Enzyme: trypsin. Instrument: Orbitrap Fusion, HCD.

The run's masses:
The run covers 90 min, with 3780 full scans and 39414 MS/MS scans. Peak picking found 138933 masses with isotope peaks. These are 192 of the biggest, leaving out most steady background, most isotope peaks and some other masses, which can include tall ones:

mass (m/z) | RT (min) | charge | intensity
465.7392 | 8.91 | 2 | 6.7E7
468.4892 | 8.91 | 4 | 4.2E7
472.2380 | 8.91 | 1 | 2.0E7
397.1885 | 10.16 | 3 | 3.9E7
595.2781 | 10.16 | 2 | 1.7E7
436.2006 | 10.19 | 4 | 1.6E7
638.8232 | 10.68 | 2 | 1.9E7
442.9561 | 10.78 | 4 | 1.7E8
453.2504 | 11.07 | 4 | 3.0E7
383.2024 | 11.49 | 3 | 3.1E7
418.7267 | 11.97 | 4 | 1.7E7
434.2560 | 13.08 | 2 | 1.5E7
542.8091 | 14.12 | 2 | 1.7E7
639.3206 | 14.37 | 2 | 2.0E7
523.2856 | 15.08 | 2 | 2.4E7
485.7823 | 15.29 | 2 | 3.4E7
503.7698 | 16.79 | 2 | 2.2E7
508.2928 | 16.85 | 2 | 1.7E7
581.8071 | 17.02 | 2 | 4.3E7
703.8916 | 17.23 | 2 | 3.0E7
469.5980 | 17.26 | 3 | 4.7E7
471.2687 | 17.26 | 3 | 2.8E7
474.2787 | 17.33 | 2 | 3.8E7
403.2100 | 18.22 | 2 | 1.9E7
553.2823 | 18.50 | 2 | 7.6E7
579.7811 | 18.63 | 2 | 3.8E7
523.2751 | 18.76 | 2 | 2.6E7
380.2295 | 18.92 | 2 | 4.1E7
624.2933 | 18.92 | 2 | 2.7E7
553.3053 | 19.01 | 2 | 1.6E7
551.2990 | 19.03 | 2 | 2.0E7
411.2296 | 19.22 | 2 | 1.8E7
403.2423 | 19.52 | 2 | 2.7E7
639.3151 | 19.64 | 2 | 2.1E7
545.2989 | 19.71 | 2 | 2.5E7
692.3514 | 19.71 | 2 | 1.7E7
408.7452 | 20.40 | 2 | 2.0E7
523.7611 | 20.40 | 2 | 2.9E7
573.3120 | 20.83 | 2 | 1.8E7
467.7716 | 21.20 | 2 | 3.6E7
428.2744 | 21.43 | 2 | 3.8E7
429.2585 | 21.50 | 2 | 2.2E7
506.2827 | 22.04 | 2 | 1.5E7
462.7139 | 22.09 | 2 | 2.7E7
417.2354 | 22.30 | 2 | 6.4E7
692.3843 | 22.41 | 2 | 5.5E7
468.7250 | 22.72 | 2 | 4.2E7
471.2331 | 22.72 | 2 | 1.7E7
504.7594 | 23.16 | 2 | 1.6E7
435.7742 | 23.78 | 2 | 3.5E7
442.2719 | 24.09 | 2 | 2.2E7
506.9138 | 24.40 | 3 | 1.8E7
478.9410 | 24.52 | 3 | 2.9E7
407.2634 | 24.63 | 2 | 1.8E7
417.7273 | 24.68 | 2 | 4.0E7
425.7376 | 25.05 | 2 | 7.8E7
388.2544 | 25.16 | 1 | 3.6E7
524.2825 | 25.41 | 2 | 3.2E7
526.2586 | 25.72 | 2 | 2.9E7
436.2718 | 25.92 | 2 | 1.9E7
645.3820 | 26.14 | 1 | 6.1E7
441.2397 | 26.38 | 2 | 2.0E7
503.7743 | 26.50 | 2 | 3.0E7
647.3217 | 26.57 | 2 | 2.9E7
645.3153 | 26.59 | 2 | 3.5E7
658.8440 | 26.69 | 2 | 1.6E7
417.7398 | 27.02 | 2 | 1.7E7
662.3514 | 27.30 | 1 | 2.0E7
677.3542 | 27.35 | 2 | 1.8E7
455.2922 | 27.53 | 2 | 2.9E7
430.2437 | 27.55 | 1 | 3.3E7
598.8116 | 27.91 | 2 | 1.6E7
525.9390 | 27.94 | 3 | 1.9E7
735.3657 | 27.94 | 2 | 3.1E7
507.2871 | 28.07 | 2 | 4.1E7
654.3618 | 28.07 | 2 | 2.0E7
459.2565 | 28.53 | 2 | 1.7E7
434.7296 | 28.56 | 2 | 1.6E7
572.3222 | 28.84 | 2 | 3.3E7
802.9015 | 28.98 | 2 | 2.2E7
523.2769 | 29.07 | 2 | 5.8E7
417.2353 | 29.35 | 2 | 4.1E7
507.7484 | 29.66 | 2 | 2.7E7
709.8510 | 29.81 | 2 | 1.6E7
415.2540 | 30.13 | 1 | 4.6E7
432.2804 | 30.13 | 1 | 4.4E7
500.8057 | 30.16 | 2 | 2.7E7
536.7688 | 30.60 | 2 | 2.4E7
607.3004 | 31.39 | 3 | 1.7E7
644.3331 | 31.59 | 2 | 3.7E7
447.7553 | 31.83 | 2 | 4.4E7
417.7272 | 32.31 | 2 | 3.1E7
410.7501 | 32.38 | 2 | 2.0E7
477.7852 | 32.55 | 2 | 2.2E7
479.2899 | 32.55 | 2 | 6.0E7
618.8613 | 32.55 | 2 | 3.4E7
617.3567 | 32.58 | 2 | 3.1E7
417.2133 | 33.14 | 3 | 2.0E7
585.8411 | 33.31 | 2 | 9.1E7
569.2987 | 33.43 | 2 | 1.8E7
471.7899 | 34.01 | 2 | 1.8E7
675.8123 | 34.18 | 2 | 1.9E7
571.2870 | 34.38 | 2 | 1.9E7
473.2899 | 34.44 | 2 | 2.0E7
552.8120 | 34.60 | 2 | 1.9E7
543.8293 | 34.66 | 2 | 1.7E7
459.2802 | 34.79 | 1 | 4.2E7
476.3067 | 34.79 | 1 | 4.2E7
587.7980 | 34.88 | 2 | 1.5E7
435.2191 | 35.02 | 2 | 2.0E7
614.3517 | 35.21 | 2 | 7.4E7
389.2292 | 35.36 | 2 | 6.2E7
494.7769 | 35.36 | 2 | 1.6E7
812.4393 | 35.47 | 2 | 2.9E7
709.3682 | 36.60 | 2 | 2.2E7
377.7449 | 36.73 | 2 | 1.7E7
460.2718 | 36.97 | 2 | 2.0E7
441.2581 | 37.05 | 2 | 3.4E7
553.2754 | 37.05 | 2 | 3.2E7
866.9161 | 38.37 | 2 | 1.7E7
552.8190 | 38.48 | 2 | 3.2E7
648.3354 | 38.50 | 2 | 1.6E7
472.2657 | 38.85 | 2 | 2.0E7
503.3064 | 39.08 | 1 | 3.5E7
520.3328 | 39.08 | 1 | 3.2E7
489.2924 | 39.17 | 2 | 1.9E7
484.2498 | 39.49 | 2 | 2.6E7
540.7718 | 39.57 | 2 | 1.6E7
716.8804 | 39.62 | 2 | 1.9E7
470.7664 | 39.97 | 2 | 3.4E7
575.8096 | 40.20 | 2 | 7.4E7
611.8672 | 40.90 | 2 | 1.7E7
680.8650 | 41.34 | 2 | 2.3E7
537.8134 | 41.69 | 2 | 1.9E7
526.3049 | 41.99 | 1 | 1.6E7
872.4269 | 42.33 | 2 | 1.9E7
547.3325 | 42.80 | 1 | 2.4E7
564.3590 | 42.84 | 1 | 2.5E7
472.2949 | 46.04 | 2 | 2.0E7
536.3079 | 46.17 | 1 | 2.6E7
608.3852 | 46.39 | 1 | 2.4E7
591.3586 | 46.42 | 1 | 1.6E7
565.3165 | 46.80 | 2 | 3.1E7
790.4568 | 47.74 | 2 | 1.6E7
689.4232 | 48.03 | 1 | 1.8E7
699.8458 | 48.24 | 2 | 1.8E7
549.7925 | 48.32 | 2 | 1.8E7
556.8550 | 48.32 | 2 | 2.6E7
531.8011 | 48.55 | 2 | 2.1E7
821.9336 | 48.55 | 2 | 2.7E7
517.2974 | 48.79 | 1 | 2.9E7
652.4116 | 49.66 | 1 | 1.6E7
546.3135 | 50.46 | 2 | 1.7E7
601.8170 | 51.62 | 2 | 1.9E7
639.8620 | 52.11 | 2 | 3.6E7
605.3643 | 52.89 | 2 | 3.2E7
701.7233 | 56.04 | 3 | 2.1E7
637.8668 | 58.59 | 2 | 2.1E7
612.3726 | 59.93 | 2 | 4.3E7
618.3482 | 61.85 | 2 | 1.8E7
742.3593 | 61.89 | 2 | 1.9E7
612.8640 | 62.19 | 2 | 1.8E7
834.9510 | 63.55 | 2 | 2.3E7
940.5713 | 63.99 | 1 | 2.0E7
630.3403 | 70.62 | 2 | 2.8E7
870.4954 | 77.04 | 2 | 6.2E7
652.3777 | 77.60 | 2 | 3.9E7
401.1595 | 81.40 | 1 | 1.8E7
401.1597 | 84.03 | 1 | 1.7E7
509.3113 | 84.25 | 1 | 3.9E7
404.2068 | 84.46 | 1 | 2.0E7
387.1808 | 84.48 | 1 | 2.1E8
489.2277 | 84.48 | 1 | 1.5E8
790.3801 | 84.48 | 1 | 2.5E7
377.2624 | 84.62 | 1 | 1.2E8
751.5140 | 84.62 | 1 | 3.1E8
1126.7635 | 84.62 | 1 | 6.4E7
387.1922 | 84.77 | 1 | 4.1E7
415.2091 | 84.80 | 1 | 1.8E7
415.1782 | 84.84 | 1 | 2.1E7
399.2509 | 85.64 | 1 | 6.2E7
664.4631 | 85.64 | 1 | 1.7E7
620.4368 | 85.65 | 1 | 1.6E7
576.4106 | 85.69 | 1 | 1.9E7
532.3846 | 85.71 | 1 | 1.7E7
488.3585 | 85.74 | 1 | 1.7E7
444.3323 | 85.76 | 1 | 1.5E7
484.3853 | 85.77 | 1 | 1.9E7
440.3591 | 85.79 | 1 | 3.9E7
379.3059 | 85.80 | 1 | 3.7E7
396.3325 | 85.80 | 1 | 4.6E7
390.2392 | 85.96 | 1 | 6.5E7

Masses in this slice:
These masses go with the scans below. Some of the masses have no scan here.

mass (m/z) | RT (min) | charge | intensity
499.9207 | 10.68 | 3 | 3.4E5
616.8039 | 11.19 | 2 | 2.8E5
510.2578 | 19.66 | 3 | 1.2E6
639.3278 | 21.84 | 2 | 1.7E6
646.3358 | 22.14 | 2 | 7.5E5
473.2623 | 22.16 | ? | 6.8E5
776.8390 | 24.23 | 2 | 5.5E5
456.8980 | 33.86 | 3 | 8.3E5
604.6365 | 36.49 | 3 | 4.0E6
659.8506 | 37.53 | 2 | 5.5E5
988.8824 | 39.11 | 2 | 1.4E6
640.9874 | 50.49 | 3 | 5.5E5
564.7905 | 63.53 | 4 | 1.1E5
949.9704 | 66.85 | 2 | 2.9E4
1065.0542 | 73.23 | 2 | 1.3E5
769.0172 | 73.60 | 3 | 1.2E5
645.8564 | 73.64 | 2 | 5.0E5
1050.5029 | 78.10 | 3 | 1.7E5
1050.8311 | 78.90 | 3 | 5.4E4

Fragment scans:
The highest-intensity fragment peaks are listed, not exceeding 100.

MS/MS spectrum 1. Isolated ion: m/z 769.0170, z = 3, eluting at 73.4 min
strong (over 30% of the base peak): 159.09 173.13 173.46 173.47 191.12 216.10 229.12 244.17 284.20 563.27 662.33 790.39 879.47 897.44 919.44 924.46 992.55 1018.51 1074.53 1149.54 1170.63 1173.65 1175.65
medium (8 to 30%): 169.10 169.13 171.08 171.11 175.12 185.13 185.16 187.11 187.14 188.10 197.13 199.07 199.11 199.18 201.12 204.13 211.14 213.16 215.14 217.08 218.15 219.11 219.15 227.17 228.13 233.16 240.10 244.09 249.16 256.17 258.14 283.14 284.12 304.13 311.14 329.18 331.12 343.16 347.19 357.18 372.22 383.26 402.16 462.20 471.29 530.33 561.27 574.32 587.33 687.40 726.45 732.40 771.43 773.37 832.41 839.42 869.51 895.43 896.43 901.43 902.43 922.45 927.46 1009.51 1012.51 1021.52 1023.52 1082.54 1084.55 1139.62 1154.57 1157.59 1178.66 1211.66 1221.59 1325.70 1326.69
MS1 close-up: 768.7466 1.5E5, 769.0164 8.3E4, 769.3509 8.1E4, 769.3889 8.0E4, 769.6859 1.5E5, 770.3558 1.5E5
Peptide matches:
  AFQDVSSFDSAMVEQVSEEAK as its M+1 isotope (confidence 99%)
Ion assignments: y2 218.15, y3 347.19, y5 563.27, y6 662.33, y7 790.39, y8 919.44, y9 1018.51, y10 1149.54, b2 219.11, b4 462.20, b5 561.27, y2-NH3 201.12, y3-H2O 329.18, y7-NH3 773.37, y8-H2O 901.43, a2 191.12, int(QDV) 343.16, int(VEQ) 357.18, y8-H2O M+1 902.43

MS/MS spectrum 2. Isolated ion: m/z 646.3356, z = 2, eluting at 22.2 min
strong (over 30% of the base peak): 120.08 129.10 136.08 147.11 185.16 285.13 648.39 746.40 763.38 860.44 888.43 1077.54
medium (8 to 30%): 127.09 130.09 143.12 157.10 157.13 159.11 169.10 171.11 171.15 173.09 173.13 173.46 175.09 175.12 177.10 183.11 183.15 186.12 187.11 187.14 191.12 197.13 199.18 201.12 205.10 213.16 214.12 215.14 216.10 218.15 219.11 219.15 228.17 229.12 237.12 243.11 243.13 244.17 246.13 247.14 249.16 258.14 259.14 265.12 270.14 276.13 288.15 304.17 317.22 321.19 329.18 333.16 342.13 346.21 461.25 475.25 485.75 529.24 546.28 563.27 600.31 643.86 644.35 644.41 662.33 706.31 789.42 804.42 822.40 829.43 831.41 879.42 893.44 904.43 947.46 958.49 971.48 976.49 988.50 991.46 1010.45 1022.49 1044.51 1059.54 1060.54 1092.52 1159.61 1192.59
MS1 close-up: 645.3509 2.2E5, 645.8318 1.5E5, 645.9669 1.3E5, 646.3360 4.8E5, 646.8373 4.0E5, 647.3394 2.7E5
Peptide matches: none found

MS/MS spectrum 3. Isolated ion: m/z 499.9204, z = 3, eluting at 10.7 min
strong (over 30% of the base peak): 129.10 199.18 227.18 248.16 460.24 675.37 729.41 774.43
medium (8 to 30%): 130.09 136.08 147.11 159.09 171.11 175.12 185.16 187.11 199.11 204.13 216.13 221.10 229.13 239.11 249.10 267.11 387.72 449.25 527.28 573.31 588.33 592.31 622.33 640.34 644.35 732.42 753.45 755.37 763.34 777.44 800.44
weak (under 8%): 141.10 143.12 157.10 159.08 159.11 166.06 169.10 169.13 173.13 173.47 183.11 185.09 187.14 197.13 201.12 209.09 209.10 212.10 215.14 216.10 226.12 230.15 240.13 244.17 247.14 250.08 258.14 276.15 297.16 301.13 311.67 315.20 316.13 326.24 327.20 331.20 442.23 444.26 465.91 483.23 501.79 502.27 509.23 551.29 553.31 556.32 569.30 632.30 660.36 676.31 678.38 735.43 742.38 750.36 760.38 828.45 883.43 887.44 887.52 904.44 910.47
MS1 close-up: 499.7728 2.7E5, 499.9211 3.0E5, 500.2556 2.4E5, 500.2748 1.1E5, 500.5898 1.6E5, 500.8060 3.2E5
Peptide matches:
  KGEVHALMGENGAGK (confidence 90%)
Ion assignments: y1 147.11, y2 204.13, y7 632.30, y8 763.34, b5 551.29, b5++ 276.15, b6 622.33, b6++ 311.67, y1-H2O 129.10, y1-NH3 130.09, y2-NH3 187.11, y3-NH3 258.14, b2-NH3 169.10, b3-H2O 297.16, b4-NH3++ 199.11

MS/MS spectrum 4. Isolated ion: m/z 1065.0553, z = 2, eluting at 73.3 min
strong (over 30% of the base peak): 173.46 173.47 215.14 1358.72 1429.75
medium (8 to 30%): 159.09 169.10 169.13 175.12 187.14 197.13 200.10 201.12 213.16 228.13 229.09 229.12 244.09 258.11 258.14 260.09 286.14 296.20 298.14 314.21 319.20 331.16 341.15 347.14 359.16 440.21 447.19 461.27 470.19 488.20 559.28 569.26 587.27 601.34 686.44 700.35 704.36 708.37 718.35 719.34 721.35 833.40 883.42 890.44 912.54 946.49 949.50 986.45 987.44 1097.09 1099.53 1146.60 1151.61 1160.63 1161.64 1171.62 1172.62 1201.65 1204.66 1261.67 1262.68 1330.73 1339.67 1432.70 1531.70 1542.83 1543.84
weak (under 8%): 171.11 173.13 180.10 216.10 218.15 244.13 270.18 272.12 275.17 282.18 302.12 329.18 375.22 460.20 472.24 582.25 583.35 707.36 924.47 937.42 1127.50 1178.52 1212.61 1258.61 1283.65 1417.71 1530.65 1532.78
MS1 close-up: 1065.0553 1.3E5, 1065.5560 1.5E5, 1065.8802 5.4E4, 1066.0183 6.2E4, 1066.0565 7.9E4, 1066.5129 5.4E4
Peptide matches:
  EVSDGVIAPGYEPEALELLK (confidence 90%)
Ion assignments: y6 686.44, y8 912.54, y10 1204.66, y11 1261.67, y12 1358.72, y13 1429.75, y14 1542.83, b2 229.12, b5 488.20, b6 587.27, b7 700.35, b3-H2O 298.14, b5-H2O 470.19, b6-H2O 569.26, a2 201.12, a5 460.20, int(SDG) 260.09, int(GVI) 270.18, int(DGV) 272.12, int(IAP) 282.18, int(VSDG) 359.16, int(PGYE) 447.19, y11 M+1 1262.68, y14 M+1 1543.84

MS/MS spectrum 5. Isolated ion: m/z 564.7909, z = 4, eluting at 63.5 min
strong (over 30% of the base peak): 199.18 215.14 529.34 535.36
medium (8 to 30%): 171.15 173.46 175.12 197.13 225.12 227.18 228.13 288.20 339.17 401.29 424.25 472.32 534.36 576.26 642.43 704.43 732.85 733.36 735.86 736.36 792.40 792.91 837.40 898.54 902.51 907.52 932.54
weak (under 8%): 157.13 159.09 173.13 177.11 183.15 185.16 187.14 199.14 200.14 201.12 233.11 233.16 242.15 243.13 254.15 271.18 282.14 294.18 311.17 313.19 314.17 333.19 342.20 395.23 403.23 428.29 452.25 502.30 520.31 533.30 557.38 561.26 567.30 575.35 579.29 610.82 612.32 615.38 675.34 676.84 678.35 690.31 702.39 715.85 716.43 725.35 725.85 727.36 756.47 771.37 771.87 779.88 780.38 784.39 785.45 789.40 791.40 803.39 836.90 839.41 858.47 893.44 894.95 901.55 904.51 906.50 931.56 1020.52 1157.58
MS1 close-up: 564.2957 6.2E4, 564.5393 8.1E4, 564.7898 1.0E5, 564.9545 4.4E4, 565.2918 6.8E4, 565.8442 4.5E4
Peptide matches:
  ELGGILNQC(+57.02)IHNGFGLHTFK as its M+1 isotope (confidence 90%)
Ion assignments: y2 294.18, y3 395.23, y6 702.39, y9 1020.52, y10 1157.58, y10++ 579.29, y12++ 715.85, y13++ 779.88, y14++ 836.90, y15++ 893.44, b2 243.13, b12++ 675.34, y13-NH3++ 771.37, b2-H2O 225.12, b3-H2O 282.14, b4-H2O 339.17, b5-H2O 452.25, a2 215.14, y13-NH3++ M+1 771.87, y13++ M+1 780.38, y14++ M+1 837.40

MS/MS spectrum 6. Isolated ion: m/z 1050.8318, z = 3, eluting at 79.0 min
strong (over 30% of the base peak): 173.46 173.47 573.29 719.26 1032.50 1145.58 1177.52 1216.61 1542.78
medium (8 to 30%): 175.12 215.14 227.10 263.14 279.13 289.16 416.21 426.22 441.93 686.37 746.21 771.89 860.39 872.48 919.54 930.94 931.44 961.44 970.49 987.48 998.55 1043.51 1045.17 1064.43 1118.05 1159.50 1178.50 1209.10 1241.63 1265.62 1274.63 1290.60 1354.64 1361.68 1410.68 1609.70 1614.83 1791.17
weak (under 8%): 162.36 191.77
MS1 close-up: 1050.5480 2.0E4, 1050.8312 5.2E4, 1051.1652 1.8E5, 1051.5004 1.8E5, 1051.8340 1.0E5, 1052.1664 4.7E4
Peptide matches:
  AN(+0.98)GSLC(+57.02)DPTFILSC(+57.02)APSNVIC(+57.02)SVIFHNR (confidence 85%)
Ion assignments: y1 175.12, y2 289.16, y3 426.22, y4 573.29, y5 686.37, y8 1032.50, y9 1145.58, y13 1542.78, y13++ 771.89, y16++ 930.94, y17++ 987.48, y21++ 1216.61, y24++ 1410.68, b7 719.26, b10 1064.43, b11 1177.52, b12 1290.60, y22-NH3++ 1265.62, b11-H2O 1159.50, y16++ M+1 931.44

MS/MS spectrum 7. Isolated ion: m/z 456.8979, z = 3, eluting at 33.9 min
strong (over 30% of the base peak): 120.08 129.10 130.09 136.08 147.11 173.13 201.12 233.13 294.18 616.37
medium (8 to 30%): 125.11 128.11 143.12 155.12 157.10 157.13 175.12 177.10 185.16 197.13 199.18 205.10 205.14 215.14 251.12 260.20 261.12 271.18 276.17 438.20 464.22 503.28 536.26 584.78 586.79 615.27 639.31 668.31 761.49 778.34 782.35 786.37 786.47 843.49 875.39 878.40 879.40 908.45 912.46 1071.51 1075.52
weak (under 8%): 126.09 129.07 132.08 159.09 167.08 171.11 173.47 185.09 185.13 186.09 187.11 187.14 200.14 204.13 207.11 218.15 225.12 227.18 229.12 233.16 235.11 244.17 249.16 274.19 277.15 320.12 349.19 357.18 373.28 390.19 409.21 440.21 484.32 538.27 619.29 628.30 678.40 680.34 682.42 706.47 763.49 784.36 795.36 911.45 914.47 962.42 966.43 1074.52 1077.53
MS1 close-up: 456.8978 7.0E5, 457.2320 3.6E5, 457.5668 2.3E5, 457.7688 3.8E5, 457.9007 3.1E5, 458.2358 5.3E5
Peptide matches:
  LSPYLDRDDFK (confidence 99%)
Ion assignments: y1 147.11, y2 294.18, y3 409.21, y5 680.34, y6 795.36, y7 908.45, y8 1071.51, y8++ 536.26, y9++ 584.78, y9+++ 390.19, y10++ 628.30, b2 201.12, y1-H2O 129.10, y1-NH3 130.09, y2-H2O 276.17, y2-NH3 277.15, y6-NH3 778.34, a2 173.13, int(SP-CO) 157.10, int(SP-H2O) 167.08, int(SP) 185.09, int(LD) 229.12, int(PY-CO) 233.13, int(PY) 261.12, F immonium 120.08, Y immonium 136.08

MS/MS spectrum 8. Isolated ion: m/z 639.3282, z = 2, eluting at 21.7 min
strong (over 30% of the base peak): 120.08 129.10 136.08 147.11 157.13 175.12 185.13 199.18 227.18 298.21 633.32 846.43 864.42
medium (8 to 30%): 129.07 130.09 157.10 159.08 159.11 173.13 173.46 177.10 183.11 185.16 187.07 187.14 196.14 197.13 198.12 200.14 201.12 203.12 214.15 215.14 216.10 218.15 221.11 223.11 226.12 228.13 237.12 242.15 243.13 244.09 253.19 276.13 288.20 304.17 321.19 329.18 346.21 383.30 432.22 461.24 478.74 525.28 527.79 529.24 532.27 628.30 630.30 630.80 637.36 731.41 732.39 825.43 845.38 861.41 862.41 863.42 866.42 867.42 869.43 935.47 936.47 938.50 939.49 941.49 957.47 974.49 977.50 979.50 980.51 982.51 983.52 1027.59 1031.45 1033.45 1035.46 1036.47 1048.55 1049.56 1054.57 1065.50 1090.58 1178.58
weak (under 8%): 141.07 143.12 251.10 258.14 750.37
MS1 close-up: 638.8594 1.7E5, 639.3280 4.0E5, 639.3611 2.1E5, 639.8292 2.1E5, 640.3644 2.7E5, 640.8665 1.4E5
Peptide matches:
  VGFQNVTADQAK (confidence 99%)
Ion assignments: y1 147.11, y2 218.15, y3 346.21, y4 461.24, y5 532.27, y6 633.32, y7 732.39, y8 846.43, y9 974.49, y11 1178.58, b2 157.10, b3 304.17, b4 432.22, y1-NH3 130.09, y2-H2O 200.14, y2-NH3 201.12, y3-NH3 329.18, y9-NH3 957.47, y9-H2O++ 478.74, b5-NH3 529.24, a2 129.10, F immonium 120.08

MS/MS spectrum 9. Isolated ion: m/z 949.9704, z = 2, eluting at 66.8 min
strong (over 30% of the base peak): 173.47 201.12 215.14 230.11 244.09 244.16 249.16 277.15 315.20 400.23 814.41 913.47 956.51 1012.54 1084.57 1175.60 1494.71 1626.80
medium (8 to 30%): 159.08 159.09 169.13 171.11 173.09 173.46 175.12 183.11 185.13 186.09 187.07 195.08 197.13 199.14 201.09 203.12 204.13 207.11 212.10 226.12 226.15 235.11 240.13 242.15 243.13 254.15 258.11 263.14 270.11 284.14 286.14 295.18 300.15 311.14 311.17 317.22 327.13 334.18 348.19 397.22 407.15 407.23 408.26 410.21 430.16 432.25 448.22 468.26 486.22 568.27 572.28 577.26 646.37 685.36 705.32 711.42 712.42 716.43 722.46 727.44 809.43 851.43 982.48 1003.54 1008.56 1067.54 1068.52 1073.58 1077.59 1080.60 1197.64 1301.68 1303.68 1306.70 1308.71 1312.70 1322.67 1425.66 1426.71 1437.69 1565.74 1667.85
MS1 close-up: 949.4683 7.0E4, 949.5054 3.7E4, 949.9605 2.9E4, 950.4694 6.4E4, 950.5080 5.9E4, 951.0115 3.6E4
Peptide matches:
  IGYAGDFYVVEIGDGPAR (confidence 99%)
Ion assignments: y1 175.12, y4 400.23, y6 572.28, y7 685.36, y8 814.41, y9 913.47, y10 1012.54, y11 1175.60, y12 1322.67, y13 1437.69, y14 1494.71, y15 1565.74, b2 171.11, b3 334.18, b6 577.26, int(GPA) 226.12, int(AGD) 244.09, int(DGP) 270.11, int(IGD) 286.14, int(EIG) 300.15, int(GDGP) 327.13, int(YAGD) 407.15, int(FYV) 410.21

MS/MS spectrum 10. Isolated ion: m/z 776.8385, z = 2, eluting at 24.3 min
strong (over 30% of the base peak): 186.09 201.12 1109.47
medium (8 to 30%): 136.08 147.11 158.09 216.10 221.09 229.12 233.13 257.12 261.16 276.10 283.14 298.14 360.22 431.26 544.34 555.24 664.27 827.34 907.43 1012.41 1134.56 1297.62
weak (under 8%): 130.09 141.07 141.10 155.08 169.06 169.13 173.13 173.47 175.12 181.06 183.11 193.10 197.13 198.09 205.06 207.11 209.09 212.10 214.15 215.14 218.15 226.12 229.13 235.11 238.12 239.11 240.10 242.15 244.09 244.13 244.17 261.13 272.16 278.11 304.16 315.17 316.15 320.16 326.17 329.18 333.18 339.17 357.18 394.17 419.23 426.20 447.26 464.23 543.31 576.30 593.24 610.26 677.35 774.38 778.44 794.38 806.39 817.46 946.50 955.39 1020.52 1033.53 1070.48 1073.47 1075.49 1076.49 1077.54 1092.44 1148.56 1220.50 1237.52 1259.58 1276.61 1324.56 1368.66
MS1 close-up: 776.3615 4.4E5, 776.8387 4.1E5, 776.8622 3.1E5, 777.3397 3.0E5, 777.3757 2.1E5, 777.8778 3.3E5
Peptide matches:
  DLSQPGQYAC(+57.02)EER (confidence 99%)
Ion assignments: y1 175.12, y2 304.16, y4 593.24, y5 664.27, y6 827.34, y7 955.39, y8 1012.41, y9 1109.47, y9++ 555.24, y10 1237.52, y11 1324.56, b2 229.12, b3 316.15, y1-NH3 158.09, y9-NH3 1092.44, y10-NH3 1220.50, y10-H2O++ 610.26, b3-H2O 298.14, b4-H2O 426.20, a2 201.12, int(PG) 155.08, int(GQ) 186.09, int(SQ-H2O) 198.09, int(YA-CO) 207.11, int(SQ) 216.10, int(QP) 226.12, int(YA) 235.11, int(QPG) 283.14, int(LSQ) 329.18, Y immonium 136.08
Likely interfering peptide: AGM(+15.99)QDSEC(+57.02)IIAVNK (2+, m/z 776.36): y1 147.11, y2 261.16, b3 276.10, y3 360.22, y4 431.26, y5 544.34, y7 817.46, y8 946.50, y9 1033.53, y10 1148.56, y11 1276.61

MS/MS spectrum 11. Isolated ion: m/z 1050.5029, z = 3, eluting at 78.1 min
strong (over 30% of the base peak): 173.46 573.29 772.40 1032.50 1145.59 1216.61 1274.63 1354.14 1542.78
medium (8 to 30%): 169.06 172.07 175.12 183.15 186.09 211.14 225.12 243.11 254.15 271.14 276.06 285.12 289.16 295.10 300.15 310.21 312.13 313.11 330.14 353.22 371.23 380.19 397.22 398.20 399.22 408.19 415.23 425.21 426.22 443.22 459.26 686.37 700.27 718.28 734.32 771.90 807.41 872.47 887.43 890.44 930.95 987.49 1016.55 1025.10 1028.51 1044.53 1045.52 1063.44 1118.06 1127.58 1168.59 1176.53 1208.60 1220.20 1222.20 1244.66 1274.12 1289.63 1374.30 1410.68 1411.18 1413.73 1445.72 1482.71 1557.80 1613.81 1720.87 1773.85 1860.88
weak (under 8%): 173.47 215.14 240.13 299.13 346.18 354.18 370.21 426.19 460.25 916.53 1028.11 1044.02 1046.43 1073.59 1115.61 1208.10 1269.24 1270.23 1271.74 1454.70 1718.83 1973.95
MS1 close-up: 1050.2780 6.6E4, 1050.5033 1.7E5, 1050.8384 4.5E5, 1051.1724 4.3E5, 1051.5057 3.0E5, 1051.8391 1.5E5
Relative to scan 6, this peptide measures about 0.99 Da lighter. Shared peaks include scan 6's y8, y9, y13, y13++, y16++, y17++, y21++ and y24++. Shifted by that mass: that scan's b7 to 718.28, b10 to 1063.44, b11 to 1176.53.
Peptide matches:
  ANGSLC(+57.02)DPTFILSC(+57.02)APSNVIC(+57.02)SVIFHNR (confidence 99%)
Ion assignments: y1 175.12, y2 289.16, y3 426.22, y4 573.29, y5 686.37, y7 872.47, y8 1032.50, y9 1145.59, y10 1244.66, y12 1445.72, y13 1542.78, y13++ 771.90, y14 1613.81, y14++ 807.41, y15 1773.85, y15++ 887.43, y16 1860.88, y16++ 930.95, y17++ 987.49, y18++ 1044.02, y21++ 1216.61, y22++ 1274.12, y23++ 1354.14, y24++ 1410.68, y26++ 1482.71, b2 186.09, b3 243.11, b4 330.14, b5 443.22, b7 718.28, b10 1063.44, b11 1176.53, y9-H2O 1127.58, y21-NH3++ 1208.10, b2-NH3 169.06, b4-H2O 312.13, b4-NH3 313.11, b5-H2O 425.21, b5-NH3 426.19, b7-H2O 700.27, b10-NH3 1046.43, a5 415.23, int(NG) 172.07, int(C(+57.02)D) 276.06, int(PSN) 299.13, int(PTF) 346.18, int(PSNV) 398.20, int(PTFI) 459.26, y13++ M+1 772.40, y21-NH3++ M+1 1208.60, y22++ M+1 1274.63, y24++ M+1 1411.18

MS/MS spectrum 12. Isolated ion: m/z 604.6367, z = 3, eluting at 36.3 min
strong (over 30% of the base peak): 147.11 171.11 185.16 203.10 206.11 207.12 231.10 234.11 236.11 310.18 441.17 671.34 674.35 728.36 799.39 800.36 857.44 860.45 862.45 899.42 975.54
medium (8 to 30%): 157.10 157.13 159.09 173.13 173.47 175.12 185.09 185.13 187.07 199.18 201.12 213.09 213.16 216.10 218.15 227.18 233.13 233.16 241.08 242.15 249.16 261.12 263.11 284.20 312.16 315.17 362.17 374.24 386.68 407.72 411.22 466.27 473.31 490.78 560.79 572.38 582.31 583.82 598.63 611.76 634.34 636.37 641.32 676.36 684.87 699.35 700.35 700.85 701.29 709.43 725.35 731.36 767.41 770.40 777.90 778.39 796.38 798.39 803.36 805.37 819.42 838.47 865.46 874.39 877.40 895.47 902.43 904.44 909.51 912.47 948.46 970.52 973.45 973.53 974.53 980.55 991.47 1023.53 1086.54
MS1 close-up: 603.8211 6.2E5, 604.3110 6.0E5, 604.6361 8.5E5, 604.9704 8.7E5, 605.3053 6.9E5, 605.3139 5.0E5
Peptide matches:
  QEGETTWAAEHVVGVAK (confidence 99%)
Ion assignments: y1 147.11, y2 218.15, y4 374.24, y5 473.31, y6 572.38, y7 709.43, y8 838.47, y9 909.51, y10 980.55, y10++ 490.78, y11++ 583.82, y12++ 634.34, y13++ 684.87, y15++ 777.90, y2-NH3 201.12, y13-NH3++ 676.36, b2-NH3 241.08, b11-H2O++ 611.76, p-H2O+++ 598.63, W immonium 159.09, y15++ M+1 778.39

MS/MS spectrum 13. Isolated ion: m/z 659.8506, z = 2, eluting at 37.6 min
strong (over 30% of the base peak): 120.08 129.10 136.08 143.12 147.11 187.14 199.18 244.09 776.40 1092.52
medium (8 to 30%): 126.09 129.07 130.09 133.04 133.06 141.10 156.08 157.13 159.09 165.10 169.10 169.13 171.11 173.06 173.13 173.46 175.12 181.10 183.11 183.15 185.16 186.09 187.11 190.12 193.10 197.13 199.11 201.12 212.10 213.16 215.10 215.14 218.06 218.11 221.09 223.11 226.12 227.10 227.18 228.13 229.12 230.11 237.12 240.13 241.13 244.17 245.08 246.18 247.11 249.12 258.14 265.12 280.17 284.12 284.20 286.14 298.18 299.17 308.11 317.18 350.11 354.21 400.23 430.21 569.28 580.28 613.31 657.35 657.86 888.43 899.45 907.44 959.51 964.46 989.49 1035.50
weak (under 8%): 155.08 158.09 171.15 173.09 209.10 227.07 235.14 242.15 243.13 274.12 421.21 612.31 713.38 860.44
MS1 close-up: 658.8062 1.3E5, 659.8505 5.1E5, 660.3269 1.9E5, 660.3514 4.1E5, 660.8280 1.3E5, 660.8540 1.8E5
Peptide matches:
  IIGAGMPVGAYGGR (confidence 95%)
Ion assignments: y1 175.12, y6 580.28, y8 776.40, y9 907.44, y10 964.46, y11 1035.50, y12 1092.52, b2 227.18, b3 284.20, y1-NH3 158.09, a2 199.18, int(GAG) 186.09, int(VGA) 228.13, int(IGA) 242.15, int(IGAG) 299.17, Y immonium 136.08

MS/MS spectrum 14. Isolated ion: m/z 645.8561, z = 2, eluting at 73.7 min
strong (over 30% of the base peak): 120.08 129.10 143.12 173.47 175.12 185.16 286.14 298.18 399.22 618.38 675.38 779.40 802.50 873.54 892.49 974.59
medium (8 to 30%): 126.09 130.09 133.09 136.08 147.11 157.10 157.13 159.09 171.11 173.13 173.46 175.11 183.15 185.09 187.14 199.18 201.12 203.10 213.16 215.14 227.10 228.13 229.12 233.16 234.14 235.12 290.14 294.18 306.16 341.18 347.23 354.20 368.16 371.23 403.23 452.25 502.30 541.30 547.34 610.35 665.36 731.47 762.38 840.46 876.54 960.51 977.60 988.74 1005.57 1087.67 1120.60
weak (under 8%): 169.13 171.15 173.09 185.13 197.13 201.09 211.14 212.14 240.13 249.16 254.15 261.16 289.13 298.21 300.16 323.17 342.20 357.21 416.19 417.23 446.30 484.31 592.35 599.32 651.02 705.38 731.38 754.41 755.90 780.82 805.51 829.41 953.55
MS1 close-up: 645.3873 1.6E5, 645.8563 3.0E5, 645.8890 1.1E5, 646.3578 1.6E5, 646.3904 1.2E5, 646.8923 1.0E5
Peptide matches:
  GLDLINYVIDR (confidence 99%)
Ion assignments: y1 175.12, y2 290.14, y3 403.23, y4 502.30, y5 665.36, y6 779.40, y7 892.49, y8 1005.57, y9 1120.60, b2 171.11, b3 286.14, b4 399.22, y6-NH3 762.38, a2 143.12, a4 371.23, int(LDL) 342.20, Y immonium 136.08

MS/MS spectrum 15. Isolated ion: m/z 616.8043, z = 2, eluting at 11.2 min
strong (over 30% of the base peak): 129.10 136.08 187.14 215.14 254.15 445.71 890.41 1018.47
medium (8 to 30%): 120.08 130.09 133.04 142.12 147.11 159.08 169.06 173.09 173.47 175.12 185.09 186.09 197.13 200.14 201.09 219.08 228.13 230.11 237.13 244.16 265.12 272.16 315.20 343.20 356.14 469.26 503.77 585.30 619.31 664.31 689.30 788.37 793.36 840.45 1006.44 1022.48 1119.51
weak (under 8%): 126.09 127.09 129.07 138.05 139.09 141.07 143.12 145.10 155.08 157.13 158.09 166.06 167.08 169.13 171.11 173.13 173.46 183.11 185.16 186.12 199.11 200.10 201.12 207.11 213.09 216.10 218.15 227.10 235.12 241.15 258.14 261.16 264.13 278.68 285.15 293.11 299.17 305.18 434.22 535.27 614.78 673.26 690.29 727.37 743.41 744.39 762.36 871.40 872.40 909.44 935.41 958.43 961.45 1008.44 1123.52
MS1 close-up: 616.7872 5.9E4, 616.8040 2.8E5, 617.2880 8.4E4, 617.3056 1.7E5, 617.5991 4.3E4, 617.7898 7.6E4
Peptide matches:
  ITGAPEETESAK (confidence 99%)
Ion assignments: y1 147.11, y2 218.15, y3 305.18, y4 434.22, y5 535.27, y6 664.31, y7 793.36, y8 890.41, y8++ 445.71, y9 961.45, y10 1018.47, y11 1119.51, b2 215.14, b3 272.16, b4 343.20, y1-H2O 129.10, y1-NH3 130.09, y2-H2O 200.14, y2-NH3 201.12, y8-H2O 872.40, b2-H2O 197.13, b3-H2O 254.15, a2 187.14, a3 244.16, a4 315.20, int(TGA) 230.11, int(PEE) 356.14, int(PEETES) 673.26

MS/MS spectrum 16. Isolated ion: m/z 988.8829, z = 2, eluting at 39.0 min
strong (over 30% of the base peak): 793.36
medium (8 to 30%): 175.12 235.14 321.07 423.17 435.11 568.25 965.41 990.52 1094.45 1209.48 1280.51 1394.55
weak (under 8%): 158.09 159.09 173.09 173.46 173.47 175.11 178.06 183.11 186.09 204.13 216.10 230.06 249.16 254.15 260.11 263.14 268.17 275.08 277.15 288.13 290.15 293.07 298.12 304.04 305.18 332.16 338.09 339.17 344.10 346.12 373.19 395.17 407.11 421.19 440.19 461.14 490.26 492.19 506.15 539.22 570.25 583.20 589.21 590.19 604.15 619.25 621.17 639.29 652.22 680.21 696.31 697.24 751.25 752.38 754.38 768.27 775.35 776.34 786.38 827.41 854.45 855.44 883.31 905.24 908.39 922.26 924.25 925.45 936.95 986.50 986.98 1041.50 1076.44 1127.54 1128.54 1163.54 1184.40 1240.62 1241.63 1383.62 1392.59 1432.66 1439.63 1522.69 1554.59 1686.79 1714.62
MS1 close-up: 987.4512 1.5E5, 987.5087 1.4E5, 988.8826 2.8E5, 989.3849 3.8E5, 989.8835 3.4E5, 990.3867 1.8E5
Peptide matches:
  YVC(+57.02)C(+57.02)NADEGDPGAFMDR (confidence 99%)
Ion assignments: y1 175.12, y2 290.15, y3 421.19, y4 568.25, y5 639.29, y6 696.31, y7 793.36, y8 908.39, y9 965.41, y10 1094.45, y11 1209.48, y12 1280.51, y13 1394.55, y14 1554.59, y15 1714.62, b2 263.14, b3 423.17, b4 583.20, b5 697.24, b6 768.27, b7 883.31, b10 1184.40, y1-NH3 158.09, y7-H2O 775.35, y7-NH3 776.34, y10-H2O 1076.44, y10-NH3++ 539.22, b5-NH3 680.21, b6-NH3 751.25, a2 235.14, a3 395.17, int(NA) 186.09, int(VC(+57.02)) 260.11, int(C(+57.02)N) 275.08, int(C(+57.02)C(+57.02)-CO) 293.07, int(C(+57.02)C(+57.02)) 321.07, int(C(+57.02)NA) 346.12, int(PGAF) 373.19, int(C(+57.02)C(+57.02)N) 435.11, int(C(+57.02)NAD) 461.14, int(C(+57.02)C(+57.02)NA) 506.15, int(PGAFMD) 619.25

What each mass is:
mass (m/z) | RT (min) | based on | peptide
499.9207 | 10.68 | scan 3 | KGEVHALMGENGAGK
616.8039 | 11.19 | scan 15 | ITGAPEETESAK
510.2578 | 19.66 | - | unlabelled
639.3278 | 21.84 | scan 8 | VGFQNVTADQAK
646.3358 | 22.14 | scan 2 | unlabelled
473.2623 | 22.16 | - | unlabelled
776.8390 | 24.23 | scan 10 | DLSQPGQYAC(+57.02)EER
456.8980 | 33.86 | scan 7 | LSPYLDRDDFK
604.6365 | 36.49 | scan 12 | QEGETTWAAEHVVGVAK
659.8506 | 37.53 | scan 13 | IIGAGMPVGAYGGR
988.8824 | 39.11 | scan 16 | YVC(+57.02)C(+57.02)NADEGDPGAFMDR
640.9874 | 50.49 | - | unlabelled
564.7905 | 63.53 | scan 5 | ELGGILNQC(+57.02)IHNGFGLHTFK as its M+1 isotope
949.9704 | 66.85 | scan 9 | IGYAGDFYVVEIGDGPAR
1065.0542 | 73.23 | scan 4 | EVSDGVIAPGYEPEALELLK
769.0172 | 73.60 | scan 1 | AFQDVSSFDSAMVEQVSEEAK as its M+1 isotope
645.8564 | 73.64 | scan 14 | GLDLINYVIDR
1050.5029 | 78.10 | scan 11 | ANGSLC(+57.02)DPTFILSC(+57.02)APSNVIC(+57.02)SVIFHNR
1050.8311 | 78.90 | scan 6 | AN(+0.98)GSLC(+57.02)DPTFILSC(+57.02)APSNVIC(+57.02)SVIFHNR